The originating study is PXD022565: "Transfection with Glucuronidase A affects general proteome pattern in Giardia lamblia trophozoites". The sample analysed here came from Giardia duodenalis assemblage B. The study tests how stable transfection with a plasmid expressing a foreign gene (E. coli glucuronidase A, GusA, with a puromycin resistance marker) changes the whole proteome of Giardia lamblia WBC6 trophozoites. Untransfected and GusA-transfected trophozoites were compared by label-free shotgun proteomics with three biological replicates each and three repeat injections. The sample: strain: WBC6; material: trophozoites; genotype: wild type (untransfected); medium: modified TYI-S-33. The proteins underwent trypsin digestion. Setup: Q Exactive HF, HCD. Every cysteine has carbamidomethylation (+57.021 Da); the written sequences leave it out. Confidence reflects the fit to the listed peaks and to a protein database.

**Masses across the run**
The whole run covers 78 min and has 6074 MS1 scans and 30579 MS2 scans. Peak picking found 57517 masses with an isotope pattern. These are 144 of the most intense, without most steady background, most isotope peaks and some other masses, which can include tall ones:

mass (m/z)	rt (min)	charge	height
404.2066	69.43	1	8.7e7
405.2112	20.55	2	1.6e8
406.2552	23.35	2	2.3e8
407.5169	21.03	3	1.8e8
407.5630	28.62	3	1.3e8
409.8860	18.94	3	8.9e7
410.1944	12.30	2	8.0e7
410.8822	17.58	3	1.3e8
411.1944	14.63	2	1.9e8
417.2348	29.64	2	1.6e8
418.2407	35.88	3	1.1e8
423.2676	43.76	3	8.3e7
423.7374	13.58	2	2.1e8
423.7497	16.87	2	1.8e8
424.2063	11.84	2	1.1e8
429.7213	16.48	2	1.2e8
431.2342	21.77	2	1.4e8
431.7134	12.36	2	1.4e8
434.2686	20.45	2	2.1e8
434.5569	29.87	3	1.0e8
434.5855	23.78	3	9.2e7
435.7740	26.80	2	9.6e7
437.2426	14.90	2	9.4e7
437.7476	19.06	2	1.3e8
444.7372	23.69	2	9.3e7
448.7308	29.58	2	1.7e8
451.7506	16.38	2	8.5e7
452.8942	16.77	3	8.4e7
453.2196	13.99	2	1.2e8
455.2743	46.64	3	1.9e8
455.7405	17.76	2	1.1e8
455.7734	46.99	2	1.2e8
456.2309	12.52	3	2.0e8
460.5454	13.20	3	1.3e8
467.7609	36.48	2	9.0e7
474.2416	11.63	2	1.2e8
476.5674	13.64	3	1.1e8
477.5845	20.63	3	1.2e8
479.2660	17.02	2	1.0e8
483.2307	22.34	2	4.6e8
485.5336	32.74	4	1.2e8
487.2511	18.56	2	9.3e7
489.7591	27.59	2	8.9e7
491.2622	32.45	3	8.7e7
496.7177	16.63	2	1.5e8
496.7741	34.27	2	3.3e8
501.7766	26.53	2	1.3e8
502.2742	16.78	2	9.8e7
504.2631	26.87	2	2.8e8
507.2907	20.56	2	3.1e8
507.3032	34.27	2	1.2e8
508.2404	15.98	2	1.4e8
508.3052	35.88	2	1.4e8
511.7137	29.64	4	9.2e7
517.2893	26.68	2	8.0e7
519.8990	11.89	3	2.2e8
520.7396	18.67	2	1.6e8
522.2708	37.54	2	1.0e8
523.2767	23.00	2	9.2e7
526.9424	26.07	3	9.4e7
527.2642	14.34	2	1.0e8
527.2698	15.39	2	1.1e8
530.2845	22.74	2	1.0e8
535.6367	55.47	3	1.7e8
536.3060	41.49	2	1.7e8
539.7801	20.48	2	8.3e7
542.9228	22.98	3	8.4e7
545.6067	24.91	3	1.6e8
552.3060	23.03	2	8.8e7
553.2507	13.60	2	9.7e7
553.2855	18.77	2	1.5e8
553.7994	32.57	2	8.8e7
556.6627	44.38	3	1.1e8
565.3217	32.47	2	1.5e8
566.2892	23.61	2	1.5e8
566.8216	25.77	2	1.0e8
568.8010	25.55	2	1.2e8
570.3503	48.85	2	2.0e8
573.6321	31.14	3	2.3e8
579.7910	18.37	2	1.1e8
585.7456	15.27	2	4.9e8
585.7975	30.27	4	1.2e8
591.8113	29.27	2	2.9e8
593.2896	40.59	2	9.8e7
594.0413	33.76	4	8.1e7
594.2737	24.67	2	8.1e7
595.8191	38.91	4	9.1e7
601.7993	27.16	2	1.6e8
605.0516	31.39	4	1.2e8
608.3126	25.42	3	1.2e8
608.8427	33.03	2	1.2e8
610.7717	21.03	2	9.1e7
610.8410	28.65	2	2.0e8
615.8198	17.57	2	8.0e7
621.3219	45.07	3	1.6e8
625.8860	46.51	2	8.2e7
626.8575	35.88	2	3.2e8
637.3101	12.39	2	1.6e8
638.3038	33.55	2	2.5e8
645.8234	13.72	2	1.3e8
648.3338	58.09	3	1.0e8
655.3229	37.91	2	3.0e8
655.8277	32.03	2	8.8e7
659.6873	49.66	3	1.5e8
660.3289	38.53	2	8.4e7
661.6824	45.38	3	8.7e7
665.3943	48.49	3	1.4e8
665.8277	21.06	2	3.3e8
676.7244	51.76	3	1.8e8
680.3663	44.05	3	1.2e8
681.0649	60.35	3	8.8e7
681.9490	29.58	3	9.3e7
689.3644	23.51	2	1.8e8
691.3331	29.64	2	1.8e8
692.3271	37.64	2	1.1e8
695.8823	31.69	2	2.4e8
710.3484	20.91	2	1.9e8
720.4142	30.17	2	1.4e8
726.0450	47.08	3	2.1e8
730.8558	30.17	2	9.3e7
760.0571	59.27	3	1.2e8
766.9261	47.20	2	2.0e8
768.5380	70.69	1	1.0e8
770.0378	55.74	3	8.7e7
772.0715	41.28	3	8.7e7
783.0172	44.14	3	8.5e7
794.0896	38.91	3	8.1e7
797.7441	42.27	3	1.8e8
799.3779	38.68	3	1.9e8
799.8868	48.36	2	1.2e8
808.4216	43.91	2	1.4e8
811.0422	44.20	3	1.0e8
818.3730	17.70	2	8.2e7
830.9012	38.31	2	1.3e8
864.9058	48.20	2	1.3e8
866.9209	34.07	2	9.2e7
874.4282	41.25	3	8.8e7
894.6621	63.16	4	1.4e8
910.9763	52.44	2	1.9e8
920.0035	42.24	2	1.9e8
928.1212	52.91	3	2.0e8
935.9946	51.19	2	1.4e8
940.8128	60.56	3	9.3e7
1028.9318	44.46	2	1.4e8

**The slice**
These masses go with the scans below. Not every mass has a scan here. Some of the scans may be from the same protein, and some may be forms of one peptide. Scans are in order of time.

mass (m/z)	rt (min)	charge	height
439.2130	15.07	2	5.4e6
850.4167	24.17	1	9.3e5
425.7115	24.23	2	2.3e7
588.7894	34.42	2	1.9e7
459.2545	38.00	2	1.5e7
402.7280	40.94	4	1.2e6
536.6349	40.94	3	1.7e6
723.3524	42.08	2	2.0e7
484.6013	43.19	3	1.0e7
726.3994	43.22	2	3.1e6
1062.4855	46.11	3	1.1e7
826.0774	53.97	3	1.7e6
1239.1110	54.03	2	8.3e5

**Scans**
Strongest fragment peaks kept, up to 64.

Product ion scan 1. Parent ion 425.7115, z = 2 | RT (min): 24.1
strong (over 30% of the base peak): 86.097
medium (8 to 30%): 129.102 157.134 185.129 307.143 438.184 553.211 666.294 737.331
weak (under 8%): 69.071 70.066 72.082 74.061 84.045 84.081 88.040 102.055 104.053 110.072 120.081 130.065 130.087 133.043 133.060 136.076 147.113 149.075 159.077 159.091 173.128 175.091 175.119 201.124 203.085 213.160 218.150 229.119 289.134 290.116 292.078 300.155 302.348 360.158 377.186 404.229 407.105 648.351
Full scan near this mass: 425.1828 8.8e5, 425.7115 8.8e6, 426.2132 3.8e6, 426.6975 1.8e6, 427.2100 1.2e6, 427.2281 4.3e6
Ion assignments: y1 +K 147.11 | y2 +C 307.14 | y3 +M 438.18 | y4 +D 553.21 | y5 +I 666.29 | y6 +A 737.33 | b2 +IA 185.13 | y1-H2O 129.10 | y1-NH3 130.09 | y2-H2O 289.13 | y2-NH3 290.12 | a2 157.13 | internal ID-CO 201.12 | internal ID 229.12 | internal MC 292.08 | internal AID 300.16 | internal IDM 360.16 | internal DMC 407.11 | imm. K-NH3 84.08 | imm. L/I 86.10 | imm. D 88.04 | imm. M 104.05 | imm. C(cam) 133.04
Suggested sequence: IAIDMCK (high)

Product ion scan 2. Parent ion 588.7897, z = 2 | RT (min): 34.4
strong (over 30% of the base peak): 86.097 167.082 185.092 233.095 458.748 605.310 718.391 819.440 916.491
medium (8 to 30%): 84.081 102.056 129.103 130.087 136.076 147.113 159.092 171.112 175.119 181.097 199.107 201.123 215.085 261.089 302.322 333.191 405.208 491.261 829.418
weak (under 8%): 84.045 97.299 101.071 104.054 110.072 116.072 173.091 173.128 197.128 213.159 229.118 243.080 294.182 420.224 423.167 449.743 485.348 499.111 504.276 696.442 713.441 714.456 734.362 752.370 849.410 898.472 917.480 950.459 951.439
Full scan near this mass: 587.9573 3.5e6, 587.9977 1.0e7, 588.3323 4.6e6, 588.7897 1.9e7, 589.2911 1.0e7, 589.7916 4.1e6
Ion assignments: y1 +K 147.11 | y2 +W 333.19 | y3 +S 420.22 | y4 +A 491.26 | y5 +N 605.31 | y6 +I 718.39 | y7 +T 819.44 | y8 +P 916.49 | y8²⁺ 458.75 | b2 +EM 261.09 | y1-H2O 129.10 | y1-NH3 130.09 | y8-H2O 898.47 | y8-H2O²⁺ 449.74 | b2-H2O 243.08 | a1 102.06 | a2 233.10 | internal PT-CO 171.11 | internal PT-H2O 181.10 | internal PT 199.11 | imm. E-H2O 84.05 | imm. K-NH3 84.08 | imm. L/I 86.10 | imm. M 104.05 | imm. W 159.09
Suggested sequence: EMPTINASWK (high)

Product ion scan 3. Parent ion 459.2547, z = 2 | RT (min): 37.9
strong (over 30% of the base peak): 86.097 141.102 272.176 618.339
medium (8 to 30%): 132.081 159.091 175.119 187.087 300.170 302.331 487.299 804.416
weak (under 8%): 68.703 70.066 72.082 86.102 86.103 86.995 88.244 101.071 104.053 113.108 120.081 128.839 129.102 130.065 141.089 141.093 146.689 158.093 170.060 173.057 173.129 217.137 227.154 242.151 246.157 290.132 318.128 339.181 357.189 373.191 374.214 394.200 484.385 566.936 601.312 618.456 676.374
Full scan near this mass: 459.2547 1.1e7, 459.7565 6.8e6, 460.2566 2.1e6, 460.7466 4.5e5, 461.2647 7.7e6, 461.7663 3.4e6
Ion assignments: y1 +R 175.12 | y2 +A 246.16 | y3 +Q 374.21 | y4 +L 487.30 | y5 +M 618.34 | y6 +W 804.42 | b2 +LW 300.17 | y1-NH3 158.09 | y3-NH3 357.19 | y5-NH3 601.31 | y6-NH3²⁺ 394.20 | a2 272.18 | internal LQ 242.15 | internal WM-CO 290.13 | internal WM 318.13 | internal MLQ 373.19 | imm. L/I 86.10 | imm. Q 101.07 | imm. M 104.05 | imm. W 159.09
Suggested sequence: LWMLQAR (high)

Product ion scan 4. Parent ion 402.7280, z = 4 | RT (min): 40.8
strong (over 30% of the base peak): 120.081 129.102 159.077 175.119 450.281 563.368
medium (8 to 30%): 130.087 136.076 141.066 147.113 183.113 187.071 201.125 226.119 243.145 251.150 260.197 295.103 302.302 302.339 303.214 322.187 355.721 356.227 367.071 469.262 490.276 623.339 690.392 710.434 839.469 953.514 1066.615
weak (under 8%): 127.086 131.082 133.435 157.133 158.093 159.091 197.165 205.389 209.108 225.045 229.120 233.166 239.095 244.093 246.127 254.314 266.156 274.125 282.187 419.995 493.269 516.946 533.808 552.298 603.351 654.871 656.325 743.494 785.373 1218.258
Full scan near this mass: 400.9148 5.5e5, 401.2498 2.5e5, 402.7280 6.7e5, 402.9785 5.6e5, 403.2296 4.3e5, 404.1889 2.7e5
Ion assignments: y1 +R 175.12 | y2 +K 303.21 | y3 +F 450.28 | y4 +L 563.37 | y4²⁺ 282.19 | y5 +F 710.43 | y5²⁺ 355.72 | y6 +E 839.47 | y7 +N 953.51 | y8 +I 1066.62 | y8²⁺ 533.81 | y10²⁺ +NK 654.87 | y11²⁺ +A 690.39 | b2 +ID 229.12 | y1-NH3 158.09 | a2 201.13 | internal DA-CO 159.08 | internal DA 187.07 | internal NK 243.15 | internal NE 244.09 | internal NKI 356.23 | imm. F 120.08
Suggested sequence: IDANKINEFLFKR (high)

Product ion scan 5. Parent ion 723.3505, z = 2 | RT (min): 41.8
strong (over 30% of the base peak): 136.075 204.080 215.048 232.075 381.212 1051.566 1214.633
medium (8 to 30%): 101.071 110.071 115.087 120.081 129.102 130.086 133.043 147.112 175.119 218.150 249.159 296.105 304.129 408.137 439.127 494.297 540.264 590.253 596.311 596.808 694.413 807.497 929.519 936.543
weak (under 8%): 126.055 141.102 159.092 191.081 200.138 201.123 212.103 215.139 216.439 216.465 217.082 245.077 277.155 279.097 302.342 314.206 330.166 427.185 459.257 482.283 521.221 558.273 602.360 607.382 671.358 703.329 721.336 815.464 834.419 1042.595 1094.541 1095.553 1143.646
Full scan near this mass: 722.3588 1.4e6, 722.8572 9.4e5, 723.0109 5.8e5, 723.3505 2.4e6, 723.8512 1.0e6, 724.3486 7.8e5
Ion assignments: y1 +K 147.11 | y2 +A 218.15 | y3 +Y 381.21 | y4 +I 494.30 | y5 +L 607.38 | y6 +S 694.41 | y7 +L 807.50 | y8 +E 936.54 | y9 +D 1051.57 | y10 +Y 1214.63 | b2 +AC 232.08 | y1-H2O 129.10 | y1-NH3 130.09 | y2-H2O 200.14 | y2-NH3 201.12 | a2 204.08 | internal DE-CO 217.08 | internal DE 245.08 | internal IY-CO 249.16 | internal IY 277.16 | internal YD 279.10 | internal LSL 314.21 | internal ELS 330.17 | internal YDE 408.14 | internal CYD 439.13 | internal YDEL 521.22 | imm. C(cam) 133.04 | imm. Y 136.08
Suggested sequence: ACYDELSLIYAK (high)
Probably co-isolated: ACATLNNVINSIR (2+), giving y1 175.12 | y5 602.36 | y8 929.52 | y9 1042.60 | y10 1143.65

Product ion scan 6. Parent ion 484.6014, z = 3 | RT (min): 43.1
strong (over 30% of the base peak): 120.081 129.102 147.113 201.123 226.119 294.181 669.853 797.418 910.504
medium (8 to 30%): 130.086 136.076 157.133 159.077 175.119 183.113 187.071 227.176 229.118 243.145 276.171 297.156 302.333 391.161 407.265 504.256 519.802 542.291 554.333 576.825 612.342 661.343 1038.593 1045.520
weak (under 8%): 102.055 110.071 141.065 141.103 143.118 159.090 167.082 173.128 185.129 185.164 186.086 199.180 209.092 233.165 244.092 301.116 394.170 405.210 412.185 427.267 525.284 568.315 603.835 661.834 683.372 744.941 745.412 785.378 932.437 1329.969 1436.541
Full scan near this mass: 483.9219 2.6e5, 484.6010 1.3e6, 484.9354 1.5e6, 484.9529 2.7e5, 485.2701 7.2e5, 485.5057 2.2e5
Against scan 4, this peptide measures about 156.10 Da lighter. The peaks in common include that scan's b2. Moved by the same mass: scan 4's y2 to 147.11 (y1 here), y3 to 294.18 (y2 here), y4 to 407.27 (y3 here), y5 to 554.33 (y4 here), y6 to 683.37 (y5 here).
Ion assignments: y1 +K 147.11 | y2 +F 294.18 | y3 +L 407.27 | y4 +F 554.33 | y5 +E 683.37 | y6 +N 797.42 | y7 +I 910.50 | y8 +K 1038.59 | y8²⁺ 519.80 | y9²⁺ +N 576.83 | y10²⁺ +A 612.34 | y11²⁺ +D 669.85 | b2 +ID 229.12 | b5 +ANK 542.29 | b9 1045.52 | y1-H2O 129.10 | y1-NH3 130.09 | y2-H2O 276.17 | y9-NH3²⁺ 568.32 | y10-NH3²⁺ 603.84 | y11-NH3²⁺ 661.34 | a2 201.12 | internal DA-CO 159.08 | internal AN 186.09 | internal DA 187.07 | internal NK 243.15 | internal NE 244.09 | internal DAN 301.12 | internal NEF 391.16 | internal ANKI 427.27 | imm. E 102.06 | imm. F 120.08
Suggested sequence: IDANKINEFLFK (high)

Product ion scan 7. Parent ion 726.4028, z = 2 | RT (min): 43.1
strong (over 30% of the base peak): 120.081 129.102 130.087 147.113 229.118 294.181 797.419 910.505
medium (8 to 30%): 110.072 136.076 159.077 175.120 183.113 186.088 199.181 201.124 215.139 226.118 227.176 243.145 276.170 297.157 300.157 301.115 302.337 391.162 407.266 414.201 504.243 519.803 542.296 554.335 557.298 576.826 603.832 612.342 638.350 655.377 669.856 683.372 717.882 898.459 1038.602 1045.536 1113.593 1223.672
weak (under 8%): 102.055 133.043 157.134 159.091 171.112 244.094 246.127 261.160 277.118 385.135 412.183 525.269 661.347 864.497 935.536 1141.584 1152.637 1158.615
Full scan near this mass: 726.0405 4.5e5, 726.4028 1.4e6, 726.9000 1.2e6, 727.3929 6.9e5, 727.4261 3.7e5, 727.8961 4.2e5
Same neutral mass as scan 6, at another charge and at about the same time. Shared peaks include that scan's y5, y6, y7, y8, y8²⁺, y9²⁺, y10²⁺ and y11²⁺.
Ion assignments: y1 +K 147.11 | y2 +F 294.18 | y3 +L 407.27 | y4 +F 554.34 | y5 +E 683.37 | y6 +N 797.42 | y7 +I 910.51 | y8 +K 1038.60 | y8²⁺ 519.80 | y9 +N 1152.64 | y9²⁺ 576.83 | y10 +A 1223.67 | y10²⁺ 612.34 | y11²⁺ +D 669.86 | b2 +ID 229.12 | b3 +A 300.16 | b4 +N 414.20 | b5 +K 542.30 | b6 +I 655.38 | b8 +NE 898.46 | b9 +F 1045.54 | b10 +L 1158.62 | y1-H2O 129.10 | y1-NH3 130.09 | y2-H2O 276.17 | y10-NH3²⁺ 603.83 | y11-NH3²⁺ 661.35 | b5-NH3 525.27 | b6-NH3 638.35 | b10-NH3 1141.58 | a2 201.12 | parent-NH3²⁺ 717.88 | internal AN 186.09 | internal NK 243.15 | internal NE 244.09 | internal FL 261.16 | internal EF 277.12 | internal DAN 301.12 | internal NEF 391.16 | internal INEF 504.24 | imm. E 102.06 | imm. F 120.08
Suggested sequence: IDANKINEFLFK (fairly high)

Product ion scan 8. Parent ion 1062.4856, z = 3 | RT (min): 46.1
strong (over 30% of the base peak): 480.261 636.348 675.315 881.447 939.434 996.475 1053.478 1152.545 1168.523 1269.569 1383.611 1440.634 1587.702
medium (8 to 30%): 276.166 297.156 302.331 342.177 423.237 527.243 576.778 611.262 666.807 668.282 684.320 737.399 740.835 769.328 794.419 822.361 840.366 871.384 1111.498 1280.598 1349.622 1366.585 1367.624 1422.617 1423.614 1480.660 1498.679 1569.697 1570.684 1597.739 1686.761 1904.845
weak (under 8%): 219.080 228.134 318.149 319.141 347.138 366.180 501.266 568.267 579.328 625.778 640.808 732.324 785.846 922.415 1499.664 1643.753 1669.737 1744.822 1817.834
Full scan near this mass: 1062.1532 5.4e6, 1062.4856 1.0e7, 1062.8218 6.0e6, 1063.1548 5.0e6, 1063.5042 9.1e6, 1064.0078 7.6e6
Ion assignments: y2 +TR 276.17 | y3 +F 423.24 | y4 +G 480.26 | y5 +V 579.33 | y6 +G 636.35 | y7 +T 737.40 | y8 +G 794.42 | y9 +S 881.45 | y10 +D 996.48 | y11 +D 1111.50 | y12 +G 1168.52 | y13 +T 1269.57 | y14 +N 1383.61 | y15 +G 1440.63 | y16 +F 1587.70 | y17 +V 1686.76 | y18 +M 1817.83 | y19 +S 1904.85 | b3 +LDH 366.18 | b5 +NM 611.26 | b6 +G 668.28 | b7 +T 769.33 | b8 +A 840.37 | b9 +V 939.43 | b10 +N 1053.48 | b10²⁺ 527.24 | b11 +V 1152.55 | b11²⁺ 576.78 | b12 +Q 1280.60 | b12²⁺ 640.81 | b13 +S 1367.62 | b13²⁺ 684.32 | b14 +M 1498.68 | b15 +V 1597.74 | b16 +F 1744.82 | y14-NH3 1366.59 | y15-H2O 1422.62 | y15-NH3 1423.61 | y16-H2O 1569.70 | y16-NH3 1570.68 | y16-NH3²⁺ 785.85 | y17-NH3 1669.74 | b8-H2O 822.36 | b9-NH3 922.42 | b11-NH3²⁺ 568.27 | b13-H2O 1349.62 | b13-H2O²⁺ 675.32 | b14-H2O 1480.66 | b14-H2O²⁺ 740.84 | internal SM 219.08 | internal VQ 228.13 | internal SMV 318.15 | internal FGN 319.14 | internal NVQ 342.18 | internal QSM 347.14
Suggested sequence: LDHNMGTAVNVQSMVFGNTGDDSGTGVGFTR via the M+1 peak (high)

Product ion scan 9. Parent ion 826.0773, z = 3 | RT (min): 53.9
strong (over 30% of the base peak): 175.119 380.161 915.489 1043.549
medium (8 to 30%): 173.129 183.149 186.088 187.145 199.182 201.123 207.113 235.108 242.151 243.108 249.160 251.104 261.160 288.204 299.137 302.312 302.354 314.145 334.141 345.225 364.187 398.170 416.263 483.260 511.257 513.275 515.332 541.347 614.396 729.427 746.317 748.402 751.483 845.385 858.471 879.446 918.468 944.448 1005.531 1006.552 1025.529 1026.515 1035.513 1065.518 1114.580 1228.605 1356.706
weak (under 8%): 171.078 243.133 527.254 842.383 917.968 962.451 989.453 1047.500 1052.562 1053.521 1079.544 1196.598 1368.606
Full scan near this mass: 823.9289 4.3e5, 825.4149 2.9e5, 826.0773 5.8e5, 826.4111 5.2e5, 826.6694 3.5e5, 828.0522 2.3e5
Ion assignments: y1 +R 175.12 | y2 +I 288.20 | y3 +G 345.23 | y4 +A 416.26 | y5 +V 515.33 | y6 +V 614.40 | y7 +D 729.43 | y8 +E 858.47 | y9 +G 915.49 | y10 +Q 1043.55 | y11 +A 1114.58 | b2 +FS 235.11 | b3 +Y 398.17 | b4 +L 511.26 | y10-H2O 1025.53 | y10-NH3 1026.52 | y10-H2O²⁺ 513.28 | b3-H2O 380.16 | b7-H2O 842.38 | b8-H2O 989.45 | a2 207.11 | a4 483.26 | internal NA 186.09 | internal LQ 242.15 | internal QN 243.11 | internal SY 251.10 | internal FL 261.16 | internal QNA 314.15 | internal GEF 334.14 | internal SYL 364.19 | internal SYLY 527.25
Suggested sequence: FSYLYGEFLQNAQGEDVVAGIR (high)

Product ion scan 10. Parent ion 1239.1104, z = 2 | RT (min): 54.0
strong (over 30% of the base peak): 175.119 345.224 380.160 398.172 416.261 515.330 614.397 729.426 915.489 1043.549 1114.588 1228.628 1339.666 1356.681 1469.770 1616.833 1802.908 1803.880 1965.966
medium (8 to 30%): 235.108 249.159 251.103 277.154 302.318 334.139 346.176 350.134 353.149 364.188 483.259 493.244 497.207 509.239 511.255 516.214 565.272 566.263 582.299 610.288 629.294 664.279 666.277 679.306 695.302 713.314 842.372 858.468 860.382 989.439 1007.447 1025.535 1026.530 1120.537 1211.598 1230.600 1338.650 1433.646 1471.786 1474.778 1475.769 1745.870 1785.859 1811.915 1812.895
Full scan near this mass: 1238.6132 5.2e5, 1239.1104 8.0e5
Ion assignments: y1 +R 175.12 | y3 +GI 345.22 | y4 +A 416.26 | y5 +V 515.33 | y6 +V 614.40 | y7 +D 729.43 | y8 +E 858.47 | y9 +G 915.49 | y10 +Q 1043.55 | y11 +A 1114.59 | y12 +N 1228.63 | y13 +Q 1356.68 | y14 +L 1469.77 | y15 +F 1616.83 | y16 +E 1745.87 | y17 +G 1802.91 | y18 +Y 1965.97 | b2 +FS 235.11 | b3 +Y 398.17 | b4 +L 511.26 | b7 +YGE 860.38 | b8 +F 1007.45 | b9 +L 1120.54 | y10-H2O 1025.54 | y10-NH3 1026.53 | y12-NH3 1211.60 | y13-NH3 1339.67 | y17-NH3 1785.86 | b3-H2O 380.16 | b4-H2O 493.24 | b7-H2O 842.37 | b8-H2O 989.44 | a4 483.26 | internal YL-CO 249.16 | internal SY 251.10 | internal YL 277.15 | internal GEF 334.14 | internal SYL-H2O 346.18 | internal YGE 350.13 | internal SYL 364.19
Suggested sequence: FSYLYGEFLQNAQGEDVVAGIR via the M+1 peak (high)

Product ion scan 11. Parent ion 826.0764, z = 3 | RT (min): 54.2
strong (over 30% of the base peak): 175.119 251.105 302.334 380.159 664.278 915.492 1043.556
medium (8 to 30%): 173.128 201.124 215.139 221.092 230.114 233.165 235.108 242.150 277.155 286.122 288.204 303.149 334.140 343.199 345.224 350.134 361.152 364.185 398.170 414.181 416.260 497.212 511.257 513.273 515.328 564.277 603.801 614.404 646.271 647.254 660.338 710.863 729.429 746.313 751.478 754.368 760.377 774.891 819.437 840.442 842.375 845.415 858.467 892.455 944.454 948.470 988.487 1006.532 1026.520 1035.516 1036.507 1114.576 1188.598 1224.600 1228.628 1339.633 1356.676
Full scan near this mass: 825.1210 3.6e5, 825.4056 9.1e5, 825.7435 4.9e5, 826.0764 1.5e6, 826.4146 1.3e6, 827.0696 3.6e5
Same precursor as scan 9 and at about the same time. The peaks in common include that scan's y4, y5, y6, y7, y8, y9, y10 and y11.
Ion assignments: y1 +R 175.12 | y2 +I 288.20 | y3 +G 345.22 | y4 +A 416.26 | y5 +V 515.33 | y6 +V 614.40 | y7 +D 729.43 | y8 +E 858.47 | y9 +G 915.49 | y10 +Q 1043.56 | y11 +A 1114.58 | y12 +N 1228.63 | y13 +Q 1356.68 | b2 +FS 235.11 | b3 +Y 398.17 | b4 +L 511.26 | y8-H2O 840.44 | y10-NH3 1026.52 | y10-H2O²⁺ 513.27 | b3-H2O 380.16 | b7-H2O 842.38 | internal YG 221.09 | internal LQ 242.15 | internal SY 251.11 | internal YL 277.16 | internal GEF 334.14 | internal YGE 350.13 | internal SYL 364.19
Suggested sequence: FSYLYGEFLQNAQGEDVVAGIR (high)

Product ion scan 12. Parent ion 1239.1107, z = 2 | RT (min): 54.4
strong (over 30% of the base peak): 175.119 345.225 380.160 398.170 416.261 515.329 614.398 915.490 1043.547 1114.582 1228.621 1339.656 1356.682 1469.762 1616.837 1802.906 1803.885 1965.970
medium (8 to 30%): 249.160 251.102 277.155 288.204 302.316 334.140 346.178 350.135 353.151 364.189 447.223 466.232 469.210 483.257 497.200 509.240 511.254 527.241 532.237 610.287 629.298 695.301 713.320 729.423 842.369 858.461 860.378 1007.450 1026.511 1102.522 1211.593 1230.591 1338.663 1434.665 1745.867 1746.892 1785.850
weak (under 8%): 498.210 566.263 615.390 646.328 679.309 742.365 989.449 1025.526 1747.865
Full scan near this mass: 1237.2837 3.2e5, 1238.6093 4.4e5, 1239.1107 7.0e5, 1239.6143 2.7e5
Ion assignments: y1 +R 175.12 | y2 +I 288.20 | y3 +G 345.23 | y4 +A 416.26 | y5 +V 515.33 | y6 +V 614.40 | y7 +D 729.42 | y8 +E 858.46 | y9 +G 915.49 | y10 +Q 1043.55 | y11 +A 1114.58 | y12 +N 1228.62 | y13 +Q 1356.68 | y14 +L 1469.76 | y15 +F 1616.84 | y16 +E 1745.87 | y17 +G 1802.91 | y18 +Y 1965.97 | b3 +FSY 398.17 | b4 +L 511.25 | b7 +YGE 860.38 | b8 +F 1007.45 | y10-H2O 1025.53 | y10-NH3 1026.51 | y12-NH3 1211.59 | y13-H2O 1338.66 | y13-NH3 1339.66 | b3-H2O 380.16 | b6-H2O 713.32 | b7-H2O 842.37 | b8-H2O 989.45 | b9-H2O 1102.52 | b10-H2O 1230.59 | a4 483.26 | internal YL-CO 249.16 | internal SY 251.10 | internal YL 277.16 | internal GEF 334.14 | internal SYL-H2O 346.18 | internal YGE 350.14 | internal SYL 364.19 | internal GEFL 447.22 | internal YGEF 497.20
Suggested sequence: FSYLYGEFLQNAQGEDVVAGIR via the M+1 peak (high)

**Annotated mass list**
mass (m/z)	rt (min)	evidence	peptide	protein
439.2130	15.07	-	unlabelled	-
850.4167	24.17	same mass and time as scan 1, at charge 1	IAIDMCK	Pyruvate, phosphate dikinase (A0A132NZX6)
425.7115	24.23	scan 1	IAIDMCK	Pyruvate, phosphate dikinase (A0A132NZX6)
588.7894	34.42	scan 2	EMPTINASWK	Pyruvate, phosphate dikinase (A0A132NZX6)
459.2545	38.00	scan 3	LWMLQAR	Pyruvate, phosphate dikinase (A0A132NZX6)
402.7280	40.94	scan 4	IDANKINEFLFKR	Pyruvate, phosphate dikinase (A0A132NZX6)
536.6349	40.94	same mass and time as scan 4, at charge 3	IDANKINEFLFKR	Pyruvate, phosphate dikinase (A0A132NZX6)
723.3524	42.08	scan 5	ACYDELSLIYAK	Pyruvate, phosphate dikinase (A0A132NZX6)
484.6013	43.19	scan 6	IDANKINEFLFK	Pyruvate, phosphate dikinase (A0A132NZX6)
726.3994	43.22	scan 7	IDANKINEFLFK	Pyruvate, phosphate dikinase (A0A132NZX6)
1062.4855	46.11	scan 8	LDHNMGTAVNVQSMVFGNTGDDSGTGVGFTR via the M+1 peak	Pyruvate, phosphate dikinase (A0A132NZX6)
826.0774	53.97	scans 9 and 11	FSYLYGEFLQNAQGEDVVAGIR	Pyruvate, phosphate dikinase (A0A132NZX6)
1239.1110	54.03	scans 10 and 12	FSYLYGEFLQNAQGEDVVAGIR via the M+1 peak	Pyruvate, phosphate dikinase (A0A132NZX6)

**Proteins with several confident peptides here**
- Scans 1, 2, 3, 4, 5, 6, 7, 8, 9, 10, 11 and 12: 8 peptides of Pyruvate, phosphate dikinase (QR46_0698, A0A132NZX6). These scans cover residues 235-265, 273-294, 301-322, 342-348, 360-366 and 379-391 of its 884 residues.